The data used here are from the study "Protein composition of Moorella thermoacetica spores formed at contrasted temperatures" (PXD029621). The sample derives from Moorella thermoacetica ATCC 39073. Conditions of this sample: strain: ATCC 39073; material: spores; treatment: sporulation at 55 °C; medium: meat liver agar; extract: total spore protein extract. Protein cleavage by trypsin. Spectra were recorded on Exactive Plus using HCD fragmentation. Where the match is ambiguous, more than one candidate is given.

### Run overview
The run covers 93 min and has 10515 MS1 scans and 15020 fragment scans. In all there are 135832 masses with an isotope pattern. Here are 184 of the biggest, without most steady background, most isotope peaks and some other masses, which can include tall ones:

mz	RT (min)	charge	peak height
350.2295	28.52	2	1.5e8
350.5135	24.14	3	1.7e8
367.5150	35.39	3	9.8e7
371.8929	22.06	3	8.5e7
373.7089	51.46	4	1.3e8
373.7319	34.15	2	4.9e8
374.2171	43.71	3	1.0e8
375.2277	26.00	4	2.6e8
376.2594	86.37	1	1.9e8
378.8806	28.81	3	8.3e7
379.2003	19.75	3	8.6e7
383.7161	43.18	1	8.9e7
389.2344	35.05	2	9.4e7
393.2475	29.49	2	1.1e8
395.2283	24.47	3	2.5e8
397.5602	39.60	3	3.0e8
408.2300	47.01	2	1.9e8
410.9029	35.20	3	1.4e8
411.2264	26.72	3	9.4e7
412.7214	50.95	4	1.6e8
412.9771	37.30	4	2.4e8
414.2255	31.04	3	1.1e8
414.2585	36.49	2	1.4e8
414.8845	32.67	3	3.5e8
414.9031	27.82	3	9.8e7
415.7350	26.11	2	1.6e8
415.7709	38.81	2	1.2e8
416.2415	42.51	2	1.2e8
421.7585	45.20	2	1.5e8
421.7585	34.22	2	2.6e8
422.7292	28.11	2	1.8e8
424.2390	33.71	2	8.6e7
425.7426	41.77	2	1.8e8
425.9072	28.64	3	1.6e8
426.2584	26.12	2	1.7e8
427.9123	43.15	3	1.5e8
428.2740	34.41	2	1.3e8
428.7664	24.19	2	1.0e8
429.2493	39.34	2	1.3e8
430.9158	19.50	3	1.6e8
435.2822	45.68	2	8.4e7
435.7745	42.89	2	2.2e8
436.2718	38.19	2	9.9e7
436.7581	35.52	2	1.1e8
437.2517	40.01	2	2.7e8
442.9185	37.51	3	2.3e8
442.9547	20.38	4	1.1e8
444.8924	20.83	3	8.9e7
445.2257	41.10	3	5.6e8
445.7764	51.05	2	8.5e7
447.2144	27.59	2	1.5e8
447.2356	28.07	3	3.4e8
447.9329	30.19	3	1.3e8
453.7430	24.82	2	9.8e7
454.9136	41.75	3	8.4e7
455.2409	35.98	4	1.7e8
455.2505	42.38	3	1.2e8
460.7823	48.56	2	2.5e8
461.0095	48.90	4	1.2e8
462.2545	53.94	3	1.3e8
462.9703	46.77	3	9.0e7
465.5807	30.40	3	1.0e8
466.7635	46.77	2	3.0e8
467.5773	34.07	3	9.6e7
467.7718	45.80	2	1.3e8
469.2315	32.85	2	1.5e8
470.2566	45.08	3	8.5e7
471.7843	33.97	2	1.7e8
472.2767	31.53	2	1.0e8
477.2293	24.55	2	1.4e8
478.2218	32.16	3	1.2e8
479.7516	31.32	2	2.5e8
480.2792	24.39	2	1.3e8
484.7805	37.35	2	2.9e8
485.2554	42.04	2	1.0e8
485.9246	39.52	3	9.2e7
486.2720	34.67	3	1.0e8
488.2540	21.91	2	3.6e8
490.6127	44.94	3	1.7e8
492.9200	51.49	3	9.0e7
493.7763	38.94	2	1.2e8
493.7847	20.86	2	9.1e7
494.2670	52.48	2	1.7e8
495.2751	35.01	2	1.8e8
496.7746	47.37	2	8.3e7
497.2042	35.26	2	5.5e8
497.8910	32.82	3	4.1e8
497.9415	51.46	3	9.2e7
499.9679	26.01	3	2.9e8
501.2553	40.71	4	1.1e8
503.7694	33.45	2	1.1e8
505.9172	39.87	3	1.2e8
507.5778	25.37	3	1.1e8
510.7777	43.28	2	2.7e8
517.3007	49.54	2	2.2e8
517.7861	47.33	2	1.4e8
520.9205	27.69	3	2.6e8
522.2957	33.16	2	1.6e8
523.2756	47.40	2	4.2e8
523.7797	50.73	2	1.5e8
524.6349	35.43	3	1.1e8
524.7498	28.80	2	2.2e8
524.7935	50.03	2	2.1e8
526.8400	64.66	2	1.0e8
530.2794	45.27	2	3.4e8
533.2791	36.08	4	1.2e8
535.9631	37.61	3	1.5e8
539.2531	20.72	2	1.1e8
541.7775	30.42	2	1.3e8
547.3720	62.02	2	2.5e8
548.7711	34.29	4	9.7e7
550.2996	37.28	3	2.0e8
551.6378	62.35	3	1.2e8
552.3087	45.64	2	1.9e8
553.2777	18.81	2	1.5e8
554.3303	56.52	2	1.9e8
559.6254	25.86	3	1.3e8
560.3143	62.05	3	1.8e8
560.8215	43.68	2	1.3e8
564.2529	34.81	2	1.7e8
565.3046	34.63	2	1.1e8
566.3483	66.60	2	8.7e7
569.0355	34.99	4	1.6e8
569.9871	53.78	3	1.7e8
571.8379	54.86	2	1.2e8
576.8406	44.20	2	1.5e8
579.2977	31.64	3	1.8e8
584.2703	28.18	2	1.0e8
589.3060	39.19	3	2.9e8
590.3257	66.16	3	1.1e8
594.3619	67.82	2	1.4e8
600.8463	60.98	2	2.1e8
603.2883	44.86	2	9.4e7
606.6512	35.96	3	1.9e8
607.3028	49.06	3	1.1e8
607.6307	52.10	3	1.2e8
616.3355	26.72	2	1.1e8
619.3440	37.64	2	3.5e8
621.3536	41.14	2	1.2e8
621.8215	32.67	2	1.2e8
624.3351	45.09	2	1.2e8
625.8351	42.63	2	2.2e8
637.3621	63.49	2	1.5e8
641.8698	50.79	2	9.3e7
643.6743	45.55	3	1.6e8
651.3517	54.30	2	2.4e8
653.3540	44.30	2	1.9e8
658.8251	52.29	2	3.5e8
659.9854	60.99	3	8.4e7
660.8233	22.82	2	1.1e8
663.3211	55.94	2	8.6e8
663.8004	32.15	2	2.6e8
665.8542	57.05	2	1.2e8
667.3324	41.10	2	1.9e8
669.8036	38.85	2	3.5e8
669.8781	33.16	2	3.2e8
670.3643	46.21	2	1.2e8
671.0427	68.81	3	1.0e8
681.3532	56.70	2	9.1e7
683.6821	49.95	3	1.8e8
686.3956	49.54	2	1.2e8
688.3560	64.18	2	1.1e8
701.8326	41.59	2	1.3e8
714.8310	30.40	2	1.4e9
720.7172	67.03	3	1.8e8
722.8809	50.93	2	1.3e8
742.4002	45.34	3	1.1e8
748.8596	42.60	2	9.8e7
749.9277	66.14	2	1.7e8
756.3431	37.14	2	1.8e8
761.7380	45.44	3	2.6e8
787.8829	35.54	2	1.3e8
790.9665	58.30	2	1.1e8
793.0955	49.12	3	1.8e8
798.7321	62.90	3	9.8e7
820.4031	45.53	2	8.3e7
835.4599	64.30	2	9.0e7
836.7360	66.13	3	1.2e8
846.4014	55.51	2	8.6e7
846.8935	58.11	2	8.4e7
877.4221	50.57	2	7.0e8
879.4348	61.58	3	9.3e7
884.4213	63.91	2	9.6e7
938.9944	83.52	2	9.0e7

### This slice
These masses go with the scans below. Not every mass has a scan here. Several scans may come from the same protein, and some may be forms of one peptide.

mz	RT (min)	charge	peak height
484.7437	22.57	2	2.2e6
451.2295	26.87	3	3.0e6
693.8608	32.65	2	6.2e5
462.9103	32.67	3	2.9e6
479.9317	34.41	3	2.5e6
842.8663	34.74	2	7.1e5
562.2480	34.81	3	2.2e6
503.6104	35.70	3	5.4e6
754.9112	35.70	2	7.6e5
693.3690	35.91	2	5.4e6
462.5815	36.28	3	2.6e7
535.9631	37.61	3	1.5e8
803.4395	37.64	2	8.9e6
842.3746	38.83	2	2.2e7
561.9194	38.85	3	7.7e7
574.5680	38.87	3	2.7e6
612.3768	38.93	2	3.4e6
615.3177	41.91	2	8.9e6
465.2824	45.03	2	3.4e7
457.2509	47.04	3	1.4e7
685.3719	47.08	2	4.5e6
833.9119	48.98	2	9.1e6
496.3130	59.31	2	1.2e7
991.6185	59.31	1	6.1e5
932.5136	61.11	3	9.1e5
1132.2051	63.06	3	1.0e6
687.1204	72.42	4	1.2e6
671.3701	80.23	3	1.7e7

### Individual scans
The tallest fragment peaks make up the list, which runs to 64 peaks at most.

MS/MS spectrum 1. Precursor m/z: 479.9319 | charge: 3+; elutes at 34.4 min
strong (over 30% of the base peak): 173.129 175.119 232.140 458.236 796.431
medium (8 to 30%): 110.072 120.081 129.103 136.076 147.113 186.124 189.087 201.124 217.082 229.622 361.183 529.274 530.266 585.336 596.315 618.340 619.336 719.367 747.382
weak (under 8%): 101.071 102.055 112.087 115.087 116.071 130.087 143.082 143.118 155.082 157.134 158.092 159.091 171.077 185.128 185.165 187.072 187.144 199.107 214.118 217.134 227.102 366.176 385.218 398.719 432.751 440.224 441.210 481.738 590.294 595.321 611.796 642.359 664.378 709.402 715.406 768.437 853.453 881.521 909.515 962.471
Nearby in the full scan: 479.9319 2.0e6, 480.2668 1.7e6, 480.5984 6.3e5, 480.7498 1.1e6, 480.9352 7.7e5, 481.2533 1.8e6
Best match: SIIRDPNLAPEGR (prob. 99%)
Fragment assignments: 175.119 y1; 232.140 y2; 361.183 y3; 458.236 y4; 229.622 y4^2+; 529.274 y5; 642.359 y6; 853.453 y8; 619.336 y11^2+; 201.124 b2; 585.336 b5; 796.431 b7; 398.719 b7^2+; 909.515 b8; 158.092 y1-NH3; 440.224 y4-H2O; 441.210 y4-NH3; 664.378 b6-H2O; 595.321 b11-NH3^2+; 173.129 a2; 768.437 a7; 881.521 a8; 157.134 int. LA-CO; 185.128 int. LA; 187.072 int. EG; 199.107 int. PE-CO; 227.102 int. PE; 385.218 int. IRD; 102.055 immonium E; 112.087 immonium R-NH3

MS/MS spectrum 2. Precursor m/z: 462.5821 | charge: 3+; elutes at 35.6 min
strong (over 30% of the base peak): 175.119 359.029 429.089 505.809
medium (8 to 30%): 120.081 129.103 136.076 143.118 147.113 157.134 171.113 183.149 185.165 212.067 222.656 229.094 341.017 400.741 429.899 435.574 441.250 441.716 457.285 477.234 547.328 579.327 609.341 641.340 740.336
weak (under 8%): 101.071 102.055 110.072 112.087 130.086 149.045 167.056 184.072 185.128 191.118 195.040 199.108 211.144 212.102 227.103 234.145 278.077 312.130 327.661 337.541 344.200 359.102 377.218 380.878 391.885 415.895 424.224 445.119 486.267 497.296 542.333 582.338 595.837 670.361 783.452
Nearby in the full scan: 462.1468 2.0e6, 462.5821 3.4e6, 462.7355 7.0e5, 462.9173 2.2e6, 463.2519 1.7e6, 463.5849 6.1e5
Best match: NNM[Oxidation]PILNEIRR (prob. 99%)
Fragment assignments: 175.119 y1; 222.656 y3^2+; 344.200 y5^2+; 400.741 y6^2+; 457.285 y7^2+; 505.809 y8^2+; 337.541 y8^3+; 579.327 y9^2+; 229.094 b2; 670.361 y5-NH3; 783.452 y6-NH3; 497.296 y8-NH3^2+; 547.328 y9-CH4SO^2+; 212.067 b2-NH3; 312.130 b3-CH4SO; 359.102 b3-NH3; 441.250 precursor-CH4SO^3+; 102.055 immonium E; 112.087 immonium R-NH3

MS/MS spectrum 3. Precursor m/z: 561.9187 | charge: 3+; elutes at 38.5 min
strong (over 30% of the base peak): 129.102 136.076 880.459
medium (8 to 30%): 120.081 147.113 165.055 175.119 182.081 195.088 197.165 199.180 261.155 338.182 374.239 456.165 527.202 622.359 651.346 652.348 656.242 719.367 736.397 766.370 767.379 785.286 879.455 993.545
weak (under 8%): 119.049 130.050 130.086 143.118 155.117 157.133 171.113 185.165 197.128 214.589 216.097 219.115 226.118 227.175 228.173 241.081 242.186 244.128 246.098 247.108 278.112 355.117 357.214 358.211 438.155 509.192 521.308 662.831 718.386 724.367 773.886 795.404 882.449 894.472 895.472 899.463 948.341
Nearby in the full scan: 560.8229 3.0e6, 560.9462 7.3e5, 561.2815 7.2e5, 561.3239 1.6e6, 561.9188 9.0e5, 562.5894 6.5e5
Best match: HGC[Carbamidomethyl]TAEEYNTFLNK (prob. 99%)
Fragment assignments: 147.113 y1; 261.155 y2; 374.239 y3; 521.308 y4; 622.359 y5; 736.397 y6; 899.463 y7; 195.088 b2; 355.117 b3; 456.165 b4; 527.202 b5; 656.242 b6; 785.286 b7; 948.341 b8; 129.102 y1-H2O; 130.086 y1-NH3; 244.128 y2-NH3; 357.214 y3-NH3; 718.386 y6-H2O; 719.367 y6-NH3; 438.155 b4-H2O; 509.192 b5-H2O; 120.081 immonium F; 136.076 immonium Y

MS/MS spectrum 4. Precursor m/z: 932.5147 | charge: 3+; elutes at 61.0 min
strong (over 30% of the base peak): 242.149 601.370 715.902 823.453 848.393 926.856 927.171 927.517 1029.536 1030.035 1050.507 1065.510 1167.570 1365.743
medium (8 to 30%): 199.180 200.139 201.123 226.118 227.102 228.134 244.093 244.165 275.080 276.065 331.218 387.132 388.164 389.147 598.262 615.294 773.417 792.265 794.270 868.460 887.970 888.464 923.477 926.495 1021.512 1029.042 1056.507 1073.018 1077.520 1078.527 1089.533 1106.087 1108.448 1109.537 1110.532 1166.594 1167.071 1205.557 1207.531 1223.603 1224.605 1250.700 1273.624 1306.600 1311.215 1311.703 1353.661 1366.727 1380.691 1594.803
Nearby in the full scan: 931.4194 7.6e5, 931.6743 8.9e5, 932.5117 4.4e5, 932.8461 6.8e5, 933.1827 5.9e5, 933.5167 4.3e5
Best match: VLDTRPQLVIDDGGDLVHLLHTGRR (prob. 90%)
Fragment assignments: 331.218 y2; 601.370 y10^2+; 715.902 y13^2+; 773.417 y14^2+; 1106.087 y20^2+; 823.453 y22^3+; 1250.700 b11; 1365.743 b12; 1594.803 b15; 1029.042 b19^2+; 1311.215 b24^2+; 926.495 precursor-H2O^3+; 926.856 precursor-NH3^3+

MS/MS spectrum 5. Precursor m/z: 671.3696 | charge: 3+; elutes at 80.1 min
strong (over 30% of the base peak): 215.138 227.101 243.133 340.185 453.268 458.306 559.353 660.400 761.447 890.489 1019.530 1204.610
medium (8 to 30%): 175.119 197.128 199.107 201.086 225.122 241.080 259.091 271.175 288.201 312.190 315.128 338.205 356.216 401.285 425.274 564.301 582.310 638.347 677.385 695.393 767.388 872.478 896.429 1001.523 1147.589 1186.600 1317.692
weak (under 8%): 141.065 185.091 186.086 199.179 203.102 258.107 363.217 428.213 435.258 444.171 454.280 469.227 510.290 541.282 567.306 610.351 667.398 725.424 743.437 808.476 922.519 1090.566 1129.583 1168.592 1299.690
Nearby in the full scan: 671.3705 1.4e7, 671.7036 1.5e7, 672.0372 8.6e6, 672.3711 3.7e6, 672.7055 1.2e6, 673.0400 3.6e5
Best match: ELLPEIIGGAEETTTGILR (prob. 99%)
Fragment assignments: 175.119 y1; 288.201 y2; 401.285 y3; 458.306 y4; 559.353 y5; 660.400 y6; 761.447 y7; 890.489 y8; 1019.530 y9; 1090.566 y10; 1147.589 y11; 1204.610 y12; 1317.692 y13; 243.133 b2; 356.216 b3; 453.268 b4; 582.310 b5; 695.393 b6; 808.476 b7; 922.519 b9; 271.175 y2-NH3; 743.437 y7-H2O; 872.478 y8-H2O; 1001.523 y9-H2O; 1129.583 y11-H2O; 1186.600 y12-H2O; 1299.690 y13-H2O; 225.122 b2-H2O; 338.205 b3-H2O; 435.258 b4-H2O; 564.301 b5-H2O; 677.385 b6-H2O; 215.138 a2; 425.274 a4; 667.398 a6; 185.091 int. TT-H2O; 186.086 int. GGA; 199.107 int. PE-CO; 201.086 int. AE; 203.102 int. TT; 227.101 int. PE; 241.080 int. EE-H2O; 258.107 int. GAE; 259.091 int. EE; 315.128 int. GGAE; 340.185 int. LPE; 510.290 int. PEIIG; 567.306 int. PEIIGG

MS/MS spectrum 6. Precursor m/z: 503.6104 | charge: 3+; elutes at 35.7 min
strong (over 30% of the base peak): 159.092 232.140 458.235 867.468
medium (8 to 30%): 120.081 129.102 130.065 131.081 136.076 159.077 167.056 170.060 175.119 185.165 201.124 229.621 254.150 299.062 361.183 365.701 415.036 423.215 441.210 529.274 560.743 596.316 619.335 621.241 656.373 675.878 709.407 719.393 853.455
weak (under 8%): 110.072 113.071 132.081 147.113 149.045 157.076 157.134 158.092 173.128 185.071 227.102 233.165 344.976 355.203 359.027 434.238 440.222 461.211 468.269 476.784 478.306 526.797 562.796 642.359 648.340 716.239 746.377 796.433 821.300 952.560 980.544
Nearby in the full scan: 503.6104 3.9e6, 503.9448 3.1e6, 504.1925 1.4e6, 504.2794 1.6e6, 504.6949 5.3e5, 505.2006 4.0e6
Against scan 1, this peptide measures about 71.04 Da heavier. Shared peaks include scan 1's y2, y3, y4, y4^2+, y5, y6, y8 and y11^2+. Moved by the same mass, divided by the ion's charge: scan 1's b5 to 656.373 (b6 here), b7 to 867.468 (b8 here), b7^2+ to 434.238 (b8^2+ here), b8 to 980.544 (b9 here).
Best match: ASIIRDPNLAPEGR (prob. 99%)
Fragment assignments: 175.119 y1; 232.140 y2; 361.183 y3; 458.235 y4; 229.621 y4^2+; 529.274 y5; 642.359 y6; 853.455 y8; 562.796 y10^2+; 619.335 y11^2+; 675.878 y12^2+; 719.393 y13^2+; 159.077 b2; 656.373 b6; 867.468 b8; 434.238 b8^2+; 980.544 b9; 158.092 y1-NH3; 440.222 y4-H2O; 441.210 y4-NH3; 254.150 b3-H2O; 131.081 a2; 952.560 a9; 173.128 int. SI-CO; 201.124 int. SI; 227.102 int. PE

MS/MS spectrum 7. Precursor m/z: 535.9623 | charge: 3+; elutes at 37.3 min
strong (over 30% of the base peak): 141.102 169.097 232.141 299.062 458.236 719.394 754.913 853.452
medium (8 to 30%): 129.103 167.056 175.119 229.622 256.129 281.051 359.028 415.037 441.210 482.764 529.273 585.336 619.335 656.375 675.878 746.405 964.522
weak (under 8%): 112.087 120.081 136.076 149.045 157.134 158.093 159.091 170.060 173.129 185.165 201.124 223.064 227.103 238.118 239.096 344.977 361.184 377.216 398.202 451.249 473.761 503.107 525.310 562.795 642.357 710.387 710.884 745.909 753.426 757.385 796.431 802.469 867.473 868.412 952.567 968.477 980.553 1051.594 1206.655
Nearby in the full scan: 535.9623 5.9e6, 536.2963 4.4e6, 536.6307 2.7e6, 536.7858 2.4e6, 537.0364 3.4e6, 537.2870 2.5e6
Compared with scan 6, the neutral mass is about 97.06 Da heavier. Shared peaks include that scan's y4^2+, y5, y6, y8, y10^2+, y11^2+, y12^2+ and y13^2+. Moved by the same mass, divided by the ion's charge: scan 6's b2 to 256.129 (b3 here), b6 to 753.426 (b7 here), b8 to 964.522 (b9 here), b8^2+ to 482.764 (b9^2+ here).
Best match: PASIIRDPNLAPEGR (prob. 99%)
Fragment assignments: 175.119 y1; 232.141 y2; 361.184 y3; 458.236 y4; 229.622 y4^2+; 529.273 y5; 642.357 y6; 853.452 y8; 968.477 y9; 562.795 y10^2+; 619.335 y11^2+; 675.878 y12^2+; 719.394 y13^2+; 754.913 y14^2+; 169.097 b2; 256.129 b3; 753.426 b7; 377.216 b7^2+; 964.522 b9; 482.764 b9^2+; 158.093 y1-NH3; 441.210 y4-NH3; 710.387 y13-H2O^2+; 710.884 y13-NH3^2+; 745.909 y14-H2O^2+; 746.405 y14-NH3^2+; 238.118 b3-H2O; 473.761 b9-H2O^2+; 141.102 a2; 173.129 int. SI-CO; 201.124 int. SI; 227.103 int. PE; 112.087 immonium R-NH3

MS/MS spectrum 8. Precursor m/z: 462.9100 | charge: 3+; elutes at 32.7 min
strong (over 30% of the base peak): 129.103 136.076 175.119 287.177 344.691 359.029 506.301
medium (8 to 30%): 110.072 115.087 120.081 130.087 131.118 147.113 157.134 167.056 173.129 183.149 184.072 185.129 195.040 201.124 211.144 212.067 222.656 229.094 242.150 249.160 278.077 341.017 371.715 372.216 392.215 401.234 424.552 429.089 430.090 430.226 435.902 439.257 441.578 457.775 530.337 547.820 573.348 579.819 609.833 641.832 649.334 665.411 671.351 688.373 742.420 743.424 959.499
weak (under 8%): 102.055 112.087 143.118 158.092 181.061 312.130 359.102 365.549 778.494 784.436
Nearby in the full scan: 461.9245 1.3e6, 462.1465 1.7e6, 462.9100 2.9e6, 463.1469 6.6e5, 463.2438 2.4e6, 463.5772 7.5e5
Relative to scan 2, the neutral mass is about 0.98 Da heavier. Recurring here: that scan's b2, y1 and y3^2+. Shifted by that mass, divided by the ion's charge: that scan's y5^2+ to 344.691, y6^2+ to 401.234, y7^2+ to 457.775, y8^2+ to 506.301, y9^2+ to 579.819.
Best match: NNM[Oxidation]PILN[Deamidated]EIRR (prob. 99%)
Fragment assignments: 175.119 y1; 222.656 y3^2+; 573.348 y4; 287.177 y4^2+; 688.373 y5; 344.691 y5^2+; 401.234 y6^2+; 457.775 y7^2+; 506.301 y8^2+; 579.819 y9^2+; 229.094 b2; 158.092 y1-NH3; 671.351 y5-NH3; 784.436 y6-NH3; 547.820 y9-CH4SO^2+; 212.067 b2-NH3; 312.130 b3-CH4SO; 359.102 b3-NH3; 441.578 precursor-CH4SO^3+; 439.257 int. PILN[Deamidated]; 102.055 immonium E; 112.087 immonium R-NH3

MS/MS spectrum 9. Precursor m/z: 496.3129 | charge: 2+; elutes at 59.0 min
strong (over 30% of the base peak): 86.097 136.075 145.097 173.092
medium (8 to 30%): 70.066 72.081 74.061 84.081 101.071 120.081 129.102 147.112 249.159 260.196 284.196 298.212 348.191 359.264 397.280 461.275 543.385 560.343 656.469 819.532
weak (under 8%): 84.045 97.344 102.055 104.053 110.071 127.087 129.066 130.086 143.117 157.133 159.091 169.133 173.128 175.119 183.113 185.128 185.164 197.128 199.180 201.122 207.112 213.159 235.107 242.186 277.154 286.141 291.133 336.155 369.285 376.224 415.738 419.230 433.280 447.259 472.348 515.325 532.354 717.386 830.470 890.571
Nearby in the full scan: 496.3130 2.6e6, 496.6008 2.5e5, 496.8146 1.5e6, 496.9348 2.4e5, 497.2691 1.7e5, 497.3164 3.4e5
Best match: TAYLALVIK (prob. 99%)
Fragment assignments: 147.112 y1; 260.196 y2; 359.264 y3; 472.348 y4; 543.385 y5; 656.469 y6; 819.532 y7; 890.571 y8; 173.092 b2; 336.155 b3; 129.102 y1-H2O; 130.086 y1-NH3; 242.186 y2-H2O; 74.061 a1; 145.097 a2; 157.133 int. LA-CO; 185.128 int. LA; 185.164 int. LV-CO; 207.112 int. AY-CO; 213.159 int. LV; 235.107 int. AY; 249.159 int. YL-CO; 277.154 int. YL; 284.196 int. ALV; 298.212 int. LAL; 348.191 int. AYL; 397.280 int. LALV; 419.230 int. AYLA; 461.275 int. YLAL; 72.081 immonium V; 84.081 immonium K-NH3; 86.097 immonium L/I; 136.075 immonium Y

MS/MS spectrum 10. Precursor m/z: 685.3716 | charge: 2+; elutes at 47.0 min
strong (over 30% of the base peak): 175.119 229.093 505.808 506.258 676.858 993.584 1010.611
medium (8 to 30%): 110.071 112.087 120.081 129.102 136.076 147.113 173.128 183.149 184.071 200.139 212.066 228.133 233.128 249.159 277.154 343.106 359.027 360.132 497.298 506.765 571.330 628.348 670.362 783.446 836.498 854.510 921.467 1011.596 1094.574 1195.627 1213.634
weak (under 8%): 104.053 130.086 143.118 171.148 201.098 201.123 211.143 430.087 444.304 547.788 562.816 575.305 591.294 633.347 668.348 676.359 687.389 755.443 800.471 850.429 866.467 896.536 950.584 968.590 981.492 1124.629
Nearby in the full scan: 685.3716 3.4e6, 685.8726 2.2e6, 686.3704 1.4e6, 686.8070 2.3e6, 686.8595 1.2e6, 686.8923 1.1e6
Compared with scan 2, the neutral mass is about 16.00 Da lighter. The peaks in common include that scan's b2, y1 and y8^2+. Moved by the same mass, divided by the ion's charge: scan 2's y9^2+ to 571.330.
Best match: NNMPILNEIRR (prob. 99%)
Fragment assignments: 175.119 y1; 444.304 y3; 687.389 y5; 800.471 y6; 1010.611 y8; 505.808 y8^2+; 571.330 y9^2+; 628.348 y10^2+; 229.093 b2; 360.132 b3; 1195.627 b10; 670.362 y5-NH3; 783.446 y6-NH3; 896.536 y7-NH3; 993.584 y8-NH3; 497.298 y8-NH3^2+; 1124.629 y9-NH3; 562.816 y9-NH3^2+; 212.066 b2-NH3; 343.106 b3-NH3; 201.098 a2; 676.359 precursor-H2O^2+; 676.858 precursor-NH3^2+; 183.149 int. PI-CO; 200.139 int. LN-CO; 211.143 int. PI; 228.133 int. LN; 104.053 immonium M; 112.087 immonium R-NH3

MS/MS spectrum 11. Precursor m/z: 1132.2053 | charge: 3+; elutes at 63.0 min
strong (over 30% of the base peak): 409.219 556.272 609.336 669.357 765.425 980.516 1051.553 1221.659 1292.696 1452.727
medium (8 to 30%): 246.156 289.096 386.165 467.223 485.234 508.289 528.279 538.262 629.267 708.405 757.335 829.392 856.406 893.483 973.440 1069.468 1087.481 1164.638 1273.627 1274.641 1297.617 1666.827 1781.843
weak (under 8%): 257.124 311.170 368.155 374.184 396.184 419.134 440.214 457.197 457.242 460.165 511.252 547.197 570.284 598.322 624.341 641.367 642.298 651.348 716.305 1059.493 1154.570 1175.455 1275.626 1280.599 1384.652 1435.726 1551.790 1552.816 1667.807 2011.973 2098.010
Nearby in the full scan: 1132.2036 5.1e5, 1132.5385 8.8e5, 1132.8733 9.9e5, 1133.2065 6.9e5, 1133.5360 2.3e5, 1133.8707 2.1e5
Best match: AGGAEVAIC[Carbamidomethyl]GSNPLSTQDDVC[Carbamidomethyl]AGLASQGVTVYAR (prob. 99%)
Fragment assignments: 246.156 y2; 409.219 y3; 508.289 y4; 609.336 y5; 708.405 y6; 765.425 y7; 893.483 y8; 980.516 y9; 1051.553 y10; 1164.638 y11; 1221.659 y12; 1292.696 y13; 1452.727 y14; 1551.790 y15; 1666.827 y16; 1781.843 y17; 1154.570 y22^2+; 257.124 b4; 386.165 b5; 485.234 b6; 556.272 b7; 669.357 b8; 829.392 b9; 973.440 b11; 1087.481 b12; 1297.617 b14; 1384.652 b15; 368.155 b5-H2O; 467.223 b6-H2O; 538.262 b7-H2O; 651.348 b8-H2O; 1069.468 b12-H2O; 1280.599 b14-NH3; 457.242 a6; 528.279 a7; 1059.493 a12; 289.096 int. C[Carbamidomethyl]AG; 419.134 int. C[Carbamidomethyl]GSN; 460.165 int. TQDD

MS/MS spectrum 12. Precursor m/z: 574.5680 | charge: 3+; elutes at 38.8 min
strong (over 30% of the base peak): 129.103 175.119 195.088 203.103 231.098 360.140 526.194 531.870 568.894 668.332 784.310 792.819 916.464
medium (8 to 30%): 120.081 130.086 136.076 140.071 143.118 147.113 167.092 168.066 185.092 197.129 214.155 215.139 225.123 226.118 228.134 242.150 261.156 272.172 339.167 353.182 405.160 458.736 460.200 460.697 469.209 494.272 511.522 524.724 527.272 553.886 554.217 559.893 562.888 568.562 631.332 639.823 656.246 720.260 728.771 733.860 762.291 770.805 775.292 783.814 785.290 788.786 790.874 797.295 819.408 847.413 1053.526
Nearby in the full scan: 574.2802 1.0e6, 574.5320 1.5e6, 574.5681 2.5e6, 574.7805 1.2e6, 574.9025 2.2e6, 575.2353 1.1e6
Best match: unknown

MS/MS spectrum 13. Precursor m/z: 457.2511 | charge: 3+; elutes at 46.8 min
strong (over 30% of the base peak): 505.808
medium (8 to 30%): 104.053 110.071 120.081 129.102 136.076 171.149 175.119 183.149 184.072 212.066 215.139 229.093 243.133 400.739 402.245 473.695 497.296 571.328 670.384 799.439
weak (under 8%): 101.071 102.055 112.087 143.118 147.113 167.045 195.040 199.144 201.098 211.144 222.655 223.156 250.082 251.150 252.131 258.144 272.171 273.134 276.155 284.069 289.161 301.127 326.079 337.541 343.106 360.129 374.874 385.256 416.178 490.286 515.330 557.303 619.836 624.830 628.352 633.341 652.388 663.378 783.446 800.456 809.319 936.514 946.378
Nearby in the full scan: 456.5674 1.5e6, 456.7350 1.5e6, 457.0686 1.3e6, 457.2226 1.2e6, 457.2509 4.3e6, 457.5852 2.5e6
Same neutral mass as scan 10, at another charge and at about the same time. Recurring here: scan 10's b2, b3, y1, y8^2+, y9^2+ and y10^2+.
Best match: NNMPILNEIRR (prob. 99%)
Fragment assignments: 175.119 y1; 222.655 y3^2+; 400.739 y6^2+; 505.808 y8^2+; 337.541 y8^3+; 571.328 y9^2+; 628.352 y10^2+; 229.093 b2; 360.129 b3; 783.446 y6-NH3; 497.296 y8-NH3^2+; 619.836 y10-NH3^2+; 212.066 b2-NH3; 343.106 b3-NH3; 201.098 a2; 183.149 int. PI-CO; 211.144 int. PI; 215.139 int. EI-CO; 243.133 int. EI; 102.055 immonium E; 104.053 immonium M; 112.087 immonium R-NH3

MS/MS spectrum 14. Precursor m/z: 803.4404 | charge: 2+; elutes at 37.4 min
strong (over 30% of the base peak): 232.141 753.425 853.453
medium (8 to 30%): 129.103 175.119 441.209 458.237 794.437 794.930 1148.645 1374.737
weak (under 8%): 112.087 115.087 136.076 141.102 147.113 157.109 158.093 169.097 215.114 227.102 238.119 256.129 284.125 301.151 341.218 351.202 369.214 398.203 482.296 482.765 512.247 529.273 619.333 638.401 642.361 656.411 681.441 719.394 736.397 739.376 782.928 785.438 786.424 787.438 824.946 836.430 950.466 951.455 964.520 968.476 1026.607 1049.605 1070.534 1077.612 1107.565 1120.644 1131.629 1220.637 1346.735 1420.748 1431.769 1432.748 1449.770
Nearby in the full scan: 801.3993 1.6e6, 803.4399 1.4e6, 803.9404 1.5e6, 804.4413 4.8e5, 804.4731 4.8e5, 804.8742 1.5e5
Same neutral mass as scan 7, at another charge and at about the same time. Shared peaks include that scan's y2, y4, y5, y6, y8, y9, y11^2+ and y13^2+.
Best match: PASIIRDPNLAPEGR (prob. 99%)
Fragment assignments: 175.119 y1; 232.141 y2; 458.237 y4; 529.273 y5; 642.361 y6; 853.453 y8; 968.476 y9; 619.333 y11^2+; 719.394 y13^2+; 169.097 b2; 256.129 b3; 369.214 b4; 482.296 b5; 638.401 b6; 753.425 b7; 964.520 b9; 482.765 b9^2+; 1077.612 b10; 1148.645 b11; 1374.737 b13; 1431.769 b14; 157.109 y1-H2O; 158.093 y1-NH3; 215.114 y2-NH3; 441.209 y4-NH3; 512.247 y5-NH3; 739.376 y7-NH3; 836.430 y8-NH3; 950.466 y9-H2O; 951.455 y9-NH3; 1107.565 y10-NH3; 1220.637 y11-NH3; 1420.748 y13-NH3; 238.119 b3-H2O; 351.202 b4-H2O; 736.397 b7-NH3; 141.102 a2; 341.218 a4; 1049.605 a10; 1120.644 a11; 1346.735 a13; 794.437 precursor-H2O^2+; 794.930 precursor-NH3^2+; 227.102 int. PE; 284.125 int. PEG; 112.087 immonium R-NH3

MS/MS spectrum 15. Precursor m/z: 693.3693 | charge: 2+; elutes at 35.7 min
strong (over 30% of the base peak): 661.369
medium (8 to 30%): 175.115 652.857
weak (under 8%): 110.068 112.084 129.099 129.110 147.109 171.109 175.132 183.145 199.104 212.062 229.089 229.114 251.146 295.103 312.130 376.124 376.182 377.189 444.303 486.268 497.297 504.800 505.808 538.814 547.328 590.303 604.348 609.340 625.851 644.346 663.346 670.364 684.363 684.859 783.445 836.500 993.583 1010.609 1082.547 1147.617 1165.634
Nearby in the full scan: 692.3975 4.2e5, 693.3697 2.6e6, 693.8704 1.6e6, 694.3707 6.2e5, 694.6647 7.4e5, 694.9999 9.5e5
Relative to scan 10, this peptide measures about 16.00 Da heavier. Shared peaks include scan 10's y3, y8 and y8^2+. Shifted by that mass: that scan's b3 to 376.124.
Best match: NNM[Oxidation]PILNEIRR (prob. 90%)
Fragment assignments: 444.303 y3; 1010.609 y8; 505.808 y8^2+; 376.124 b3; 670.364 y5-NH3; 783.445 y6-NH3; 993.583 y8-NH3; 497.297 y8-NH3^2+; 312.130 b3-CH4SO; 1147.617 b10-CH4SO; 661.369 precursor-CH4SO^2+; 684.363 precursor-H2O^2+; 684.859 precursor-NH3^2+

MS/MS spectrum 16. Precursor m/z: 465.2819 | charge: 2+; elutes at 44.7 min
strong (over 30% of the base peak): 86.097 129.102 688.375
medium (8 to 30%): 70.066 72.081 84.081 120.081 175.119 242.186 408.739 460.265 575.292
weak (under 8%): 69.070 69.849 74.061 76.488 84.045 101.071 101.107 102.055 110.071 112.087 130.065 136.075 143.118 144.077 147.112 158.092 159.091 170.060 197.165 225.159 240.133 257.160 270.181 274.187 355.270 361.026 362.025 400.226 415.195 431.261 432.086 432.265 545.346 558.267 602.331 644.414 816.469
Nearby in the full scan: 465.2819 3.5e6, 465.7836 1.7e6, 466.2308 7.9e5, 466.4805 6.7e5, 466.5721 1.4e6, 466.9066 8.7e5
Best match: LKIDWVR (prob. 99%)
Fragment assignments: 175.119 y1; 274.187 y2; 460.265 y3; 575.292 y4; 688.375 y5; 816.469 y6; 408.739 y6^2+; 242.186 b2; 355.270 b3; 158.092 y1-NH3; 257.160 y2-NH3; 558.267 y4-NH3; 400.226 y6-NH3^2+; 225.159 b2-NH3; 415.195 int. IDW; 72.081 immonium V; 84.081 immonium K-NH3; 86.097 immonium L/I; 101.107 immonium K; 112.087 immonium R-NH3; 159.091 immonium W

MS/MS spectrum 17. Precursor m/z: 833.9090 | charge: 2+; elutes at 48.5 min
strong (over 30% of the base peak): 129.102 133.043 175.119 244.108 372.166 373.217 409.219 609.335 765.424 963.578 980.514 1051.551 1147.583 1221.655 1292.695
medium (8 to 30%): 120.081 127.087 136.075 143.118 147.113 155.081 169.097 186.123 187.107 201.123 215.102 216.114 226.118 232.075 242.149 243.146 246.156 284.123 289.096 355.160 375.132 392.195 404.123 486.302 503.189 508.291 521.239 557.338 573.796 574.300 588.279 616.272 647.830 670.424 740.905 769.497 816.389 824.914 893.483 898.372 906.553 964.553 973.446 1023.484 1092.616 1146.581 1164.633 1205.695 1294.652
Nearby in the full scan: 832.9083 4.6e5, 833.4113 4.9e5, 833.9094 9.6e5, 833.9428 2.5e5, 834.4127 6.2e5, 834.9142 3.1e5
Against scan 11, this peptide measures about 1727.79 Da lighter. Shared peaks include scan 11's y5, y7, y8, y9, y10, y11, y12 and y13.
Best match: DVC[Carbamidomethyl]AGLASQGVTVYAR (prob. 90%)
Fragment assignments: 175.119 y1; 246.156 y2; 409.219 y3; 508.291 y4; 609.335 y5; 765.424 y7; 893.483 y8; 980.514 y9; 1051.551 y10; 1164.633 y11; 1221.655 y12; 1292.695 y13; 215.102 b2; 375.132 b3; 503.189 b5; 616.272 b6; 392.195 y3-NH3; 187.107 a2; 588.279 a6; 824.914 precursor-H2O^2+; 201.123 int. VT; 232.075 int. C[Carbamidomethyl]A; 242.149 int. AGL; 289.096 int. C[Carbamidomethyl]AG; 133.043 immonium C(cam); 136.075 immonium Y

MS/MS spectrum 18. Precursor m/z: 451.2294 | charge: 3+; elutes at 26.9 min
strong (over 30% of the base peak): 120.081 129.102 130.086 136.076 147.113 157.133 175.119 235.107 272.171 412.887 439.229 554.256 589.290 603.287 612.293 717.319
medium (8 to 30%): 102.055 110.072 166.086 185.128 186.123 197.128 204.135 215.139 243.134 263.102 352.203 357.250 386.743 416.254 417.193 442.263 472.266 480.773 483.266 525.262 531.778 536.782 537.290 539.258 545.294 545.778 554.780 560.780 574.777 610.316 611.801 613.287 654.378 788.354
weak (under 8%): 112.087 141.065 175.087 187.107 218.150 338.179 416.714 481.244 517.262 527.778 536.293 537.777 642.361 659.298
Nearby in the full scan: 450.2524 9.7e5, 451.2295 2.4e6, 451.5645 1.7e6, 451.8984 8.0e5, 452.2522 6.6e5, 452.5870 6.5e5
Best match: DFEERRPFAGK (prob. 99%)
Fragment assignments: 147.113 y1; 204.135 y2; 416.254 y7^2+; 480.773 y8^2+; 545.294 y9^2+; 412.887 y10^3+; 263.102 b2; 539.258 b8^2+; 574.777 b9^2+; 603.287 b10^2+; 129.102 y1-H2O; 130.086 y1-NH3; 186.123 y2-H2O; 187.107 y2-NH3; 536.293 y9-H2O^2+; 536.782 y9-NH3^2+; 610.316 y10-NH3^2+; 235.107 a2; 472.266 int. RPFA; 102.055 immonium E; 112.087 immonium R-NH3; 120.081 immonium F

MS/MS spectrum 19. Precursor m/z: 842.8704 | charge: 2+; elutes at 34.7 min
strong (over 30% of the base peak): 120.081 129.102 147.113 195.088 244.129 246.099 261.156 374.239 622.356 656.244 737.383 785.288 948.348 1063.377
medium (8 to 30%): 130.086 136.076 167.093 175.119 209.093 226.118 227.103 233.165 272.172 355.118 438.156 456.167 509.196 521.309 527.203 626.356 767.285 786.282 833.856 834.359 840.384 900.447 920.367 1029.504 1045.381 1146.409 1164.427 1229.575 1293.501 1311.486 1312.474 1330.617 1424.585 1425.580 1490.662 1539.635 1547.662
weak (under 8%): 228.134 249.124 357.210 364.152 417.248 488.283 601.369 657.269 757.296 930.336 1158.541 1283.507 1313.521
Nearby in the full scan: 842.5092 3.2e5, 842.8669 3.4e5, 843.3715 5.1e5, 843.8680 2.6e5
Compared with scan 3, the neutral mass is about 0.99 Da heavier. Shared peaks include that scan's b6, b7, b8, y1, y2, y3, y4 and y5. Shifted by that mass: scan 3's y6 to 737.383, y7 to 900.447.
Best match: HGC[Carbamidomethyl]TAEEYN[Deamidated]TFLNK (prob. 99%)
Fragment assignments: 147.113 y1; 261.156 y2; 374.239 y3; 521.309 y4; 622.356 y5; 737.383 y6; 900.447 y7; 1158.541 y9; 1229.575 y10; 1330.617 y11; 1547.662 y13; 195.088 b2; 355.118 b3; 456.167 b4; 527.203 b5; 656.244 b6; 785.288 b7; 948.348 b8; 1063.377 b9; 1164.427 b10; 1311.486 b11; 1424.585 b12; 129.102 y1-H2O; 130.086 y1-NH3; 244.129 y2-NH3; 357.210 y3-NH3; 438.156 b4-H2O; 509.196 b5-H2O; 767.285 b7-H2O; 930.336 b8-H2O; 1146.409 b10-H2O; 167.093 a2; 757.296 a7; 1283.507 a11; 833.856 precursor-H2O^2+; 834.359 precursor-NH3^2+; 228.134 int. LN; 249.124 int. TF; 364.152 int. N[Deamidated]TF; 120.081 immonium F; 136.076 immonium Y; 1425.580 b12 13C

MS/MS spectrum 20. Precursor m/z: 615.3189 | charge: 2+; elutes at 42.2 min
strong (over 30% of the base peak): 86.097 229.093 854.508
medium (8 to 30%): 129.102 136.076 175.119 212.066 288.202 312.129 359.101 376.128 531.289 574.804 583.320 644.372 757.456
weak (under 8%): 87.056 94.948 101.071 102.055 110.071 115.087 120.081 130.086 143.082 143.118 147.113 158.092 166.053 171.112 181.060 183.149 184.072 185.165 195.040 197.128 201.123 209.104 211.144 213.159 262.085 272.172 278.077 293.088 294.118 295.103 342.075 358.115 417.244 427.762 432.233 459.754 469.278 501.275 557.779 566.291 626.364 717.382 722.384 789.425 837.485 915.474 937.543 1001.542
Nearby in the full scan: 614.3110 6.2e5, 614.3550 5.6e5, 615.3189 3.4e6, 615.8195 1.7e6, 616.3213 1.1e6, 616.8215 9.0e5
Relative to scan 15, the neutral mass is about 156.10 Da lighter. The peaks in common include that scan's b3. Shifted by that mass, divided by the ion's charge: scan 15's y3 to 288.202 (y2 here), y8 to 854.508 (y7 here), y8^2+ to 427.762 (y7^2+ here).
Best match: NNM[Oxidation]PILNEIR (prob. 99%)
Fragment assignments: 175.119 y1; 288.202 y2; 417.244 y3; 531.289 y4; 644.372 y5; 757.456 y6; 854.508 y7; 427.762 y7^2+; 1001.542 y8; 501.275 y8^2+; 229.093 b2; 376.128 b3; 158.092 y1-NH3; 626.364 y5-H2O; 837.485 y7-NH3; 937.543 y8-CH4SO; 469.278 y8-CH4SO^2+; 212.066 b2-NH3; 312.129 b3-CH4SO; 358.115 b3-H2O; 359.101 b3-NH3; 87.056 a1; 583.320 precursor-CH4SO^2+; 183.149 int. PI-CO; 211.144 int. PI; 262.085 int. NM[Oxidation]; 86.097 immonium L/I; 102.055 immonium E

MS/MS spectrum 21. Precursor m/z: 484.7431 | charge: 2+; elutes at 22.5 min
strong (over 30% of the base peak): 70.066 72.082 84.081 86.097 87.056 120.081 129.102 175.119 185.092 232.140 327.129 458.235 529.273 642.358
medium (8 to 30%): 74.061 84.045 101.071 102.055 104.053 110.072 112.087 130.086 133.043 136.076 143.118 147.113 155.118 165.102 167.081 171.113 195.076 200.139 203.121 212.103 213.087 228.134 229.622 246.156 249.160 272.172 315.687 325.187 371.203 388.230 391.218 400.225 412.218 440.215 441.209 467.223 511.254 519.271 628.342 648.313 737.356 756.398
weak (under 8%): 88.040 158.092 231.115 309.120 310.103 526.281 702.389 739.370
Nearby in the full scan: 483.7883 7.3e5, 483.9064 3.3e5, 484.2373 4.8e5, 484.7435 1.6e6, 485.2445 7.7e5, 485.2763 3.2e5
Compared with scan 1, the neutral mass is about 469.30 Da lighter. Recurring here: that scan's y1, y2, y4, y4^2+, y5 and y6. Moved by the same mass: scan 1's b7 to 327.129 (b3 here), b8 to 440.215 (b4 here).
Best match: DPNLAPEGR (prob. 99%)
Fragment assignments: 175.119 y1; 232.140 y2; 458.235 y4; 229.622 y4^2+; 529.273 y5; 642.358 y6; 756.398 y7; 213.087 b2; 327.129 b3; 440.215 b4; 511.254 b5; 158.092 y1-NH3; 441.209 y4-NH3; 739.370 y7-NH3; 195.076 b2-H2O; 309.120 b3-H2O; 310.103 b3-NH3; 88.040 a1; 185.092 a2; 412.218 a4; 200.139 int. NL-CO; 212.103 int. PN; 228.134 int. NL; 325.187 int. PNL; 70.066 immonium P; 84.045 immonium E-H2O; 86.097 immonium L/I; 87.056 immonium N; 102.055 immonium E; 112.087 immonium R-NH3

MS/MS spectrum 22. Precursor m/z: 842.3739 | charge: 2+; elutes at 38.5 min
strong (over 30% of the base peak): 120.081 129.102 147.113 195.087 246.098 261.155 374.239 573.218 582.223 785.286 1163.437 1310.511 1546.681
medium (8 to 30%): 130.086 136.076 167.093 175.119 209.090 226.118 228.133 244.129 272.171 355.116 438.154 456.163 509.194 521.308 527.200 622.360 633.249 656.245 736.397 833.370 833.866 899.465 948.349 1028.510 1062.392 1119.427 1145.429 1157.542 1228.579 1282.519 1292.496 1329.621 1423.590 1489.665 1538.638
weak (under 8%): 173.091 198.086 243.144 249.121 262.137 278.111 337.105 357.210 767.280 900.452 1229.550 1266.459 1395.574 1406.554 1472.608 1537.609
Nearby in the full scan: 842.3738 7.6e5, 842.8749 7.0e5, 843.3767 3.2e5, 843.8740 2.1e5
Same neutral mass as scan 3, in a different charge state and at about the same time. The peaks in common include that scan's b8, y1, y2, y3, y4, y5, y6 and y7.
Best match: HGC[Carbamidomethyl]TAEEYNTFLNK (prob. 99%)
Fragment assignments: 147.113 y1; 261.155 y2; 374.239 y3; 521.308 y4; 622.360 y5; 736.397 y6; 899.465 y7; 1028.510 y8; 1157.542 y9; 1228.579 y10; 1329.621 y11; 1489.665 y12; 1546.681 y13; 195.087 b2; 355.116 b3; 456.163 b4; 527.200 b5; 656.245 b6; 785.286 b7; 948.349 b8; 1062.392 b9; 1163.437 b10; 582.223 b10^2+; 1310.511 b11; 1423.590 b12; 129.102 y1-H2O; 130.086 y1-NH3; 243.144 y2-H2O; 244.129 y2-NH3; 357.210 y3-NH3; 337.105 b3-H2O; 438.154 b4-H2O; 509.194 b5-H2O; 767.280 b7-H2O; 1145.429 b10-H2O; 573.218 b10-H2O^2+; 1292.496 b11-H2O; 1406.554 b12-NH3; 167.093 a2; 1282.519 a11; 833.370 precursor-H2O^2+; 833.866 precursor-NH3^2+; 173.091 int. TA; 228.133 int. LN; 249.121 int. TF; 278.111 int. YN; 120.081 immonium F; 136.076 immonium Y

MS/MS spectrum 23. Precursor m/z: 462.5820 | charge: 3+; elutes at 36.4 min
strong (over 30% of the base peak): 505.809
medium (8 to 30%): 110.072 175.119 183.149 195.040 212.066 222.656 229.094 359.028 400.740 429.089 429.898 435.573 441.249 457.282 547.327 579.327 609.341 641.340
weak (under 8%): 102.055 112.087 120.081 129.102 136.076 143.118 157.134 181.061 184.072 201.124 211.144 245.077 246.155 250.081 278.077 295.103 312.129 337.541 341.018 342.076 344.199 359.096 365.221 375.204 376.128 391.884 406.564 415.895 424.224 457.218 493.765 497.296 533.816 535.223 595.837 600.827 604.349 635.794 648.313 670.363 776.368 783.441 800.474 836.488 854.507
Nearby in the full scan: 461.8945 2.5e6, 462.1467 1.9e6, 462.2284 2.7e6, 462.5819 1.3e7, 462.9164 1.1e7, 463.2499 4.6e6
Same precursor as scan 2. Recurring here: scan 2's y1, y3^2+, y5^2+, y6^2+, y7^2+, y8^2+, y8^3+ and y9^2+.
Best match: NNM[Oxidation]PILNEIRR (prob. 99%)
Fragment assignments: 175.119 y1; 222.656 y3^2+; 344.199 y5^2+; 800.474 y6; 400.740 y6^2+; 457.282 y7^2+; 505.809 y8^2+; 337.541 y8^3+; 579.327 y9^2+; 229.094 b2; 376.128 b3; 670.363 y5-NH3; 783.441 y6-NH3; 497.296 y8-NH3^2+; 547.327 y9-CH4SO^2+; 212.066 b2-NH3; 312.129 b3-CH4SO; 441.249 precursor-CH4SO^3+; 183.149 int. PI-CO; 211.144 int. PI; 102.055 immonium E; 112.087 immonium R-NH3

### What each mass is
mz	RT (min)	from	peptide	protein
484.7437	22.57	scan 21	DPNLAPEGR	ahcY
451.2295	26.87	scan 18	DFEERRPFAGK	ahcY
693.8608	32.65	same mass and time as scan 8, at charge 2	NNM[Oxidation]PILN[Deamidated]EIRR	ahcY
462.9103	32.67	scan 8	NNM[Oxidation]PILN[Deamidated]EIRR	ahcY
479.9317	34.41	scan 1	SIIRDPNLAPEGR	ahcY
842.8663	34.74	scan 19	HGC[Carbamidomethyl]TAEEYN[Deamidated]TFLNK	ahcY
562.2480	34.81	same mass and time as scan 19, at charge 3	HGC[Carbamidomethyl]TAEEYN[Deamidated]TFLNK	ahcY
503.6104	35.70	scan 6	ASIIRDPNLAPEGR	ahcY
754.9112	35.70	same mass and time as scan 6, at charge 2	ASIIRDPNLAPEGR	ahcY
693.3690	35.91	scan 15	NNM[Oxidation]PILNEIRR	ahcY
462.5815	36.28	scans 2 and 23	NNM[Oxidation]PILNEIRR	ahcY
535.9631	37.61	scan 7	PASIIRDPNLAPEGR	ahcY
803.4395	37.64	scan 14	PASIIRDPNLAPEGR	ahcY
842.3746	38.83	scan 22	HGC[Carbamidomethyl]TAEEYNTFLNK	ahcY
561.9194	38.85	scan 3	HGC[Carbamidomethyl]TAEEYNTFLNK	ahcY
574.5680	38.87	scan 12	no label	-
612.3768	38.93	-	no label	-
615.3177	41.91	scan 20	NNM[Oxidation]PILNEIR	ahcY
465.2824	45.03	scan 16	LKIDWVR	ahcY
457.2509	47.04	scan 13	NNMPILNEIRR	ahcY
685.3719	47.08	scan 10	NNMPILNEIRR	ahcY
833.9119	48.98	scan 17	DVC[Carbamidomethyl]AGLASQGVTVYAR	ahcY
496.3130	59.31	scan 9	TAYLALVIK	ahcY
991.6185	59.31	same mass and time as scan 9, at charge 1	TAYLALVIK	ahcY
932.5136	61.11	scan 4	VLDTRPQLVIDDGGDLVHLLHTGRR	ahcY
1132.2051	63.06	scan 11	AGGAEVAIC[Carbamidomethyl]GSNPLSTQDDVC[Carbamidomethyl]AGLASQGVTVYAR	ahcY
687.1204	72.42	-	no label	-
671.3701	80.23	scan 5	ELLPEIIGGAEETTTGILR	ahcY

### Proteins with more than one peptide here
- Scans 1, 2, 3, 4, 5, 6, 7, 8, 9, 10, 11, 13, 14, 15, 16, 17, 18, 19, 20, 21, 22 and 23: 14 peptides of Adenosylhomocysteinase (ahcY, Q2RKL5). These scans cover residues 2-45 and 57-157 of its 417 residues.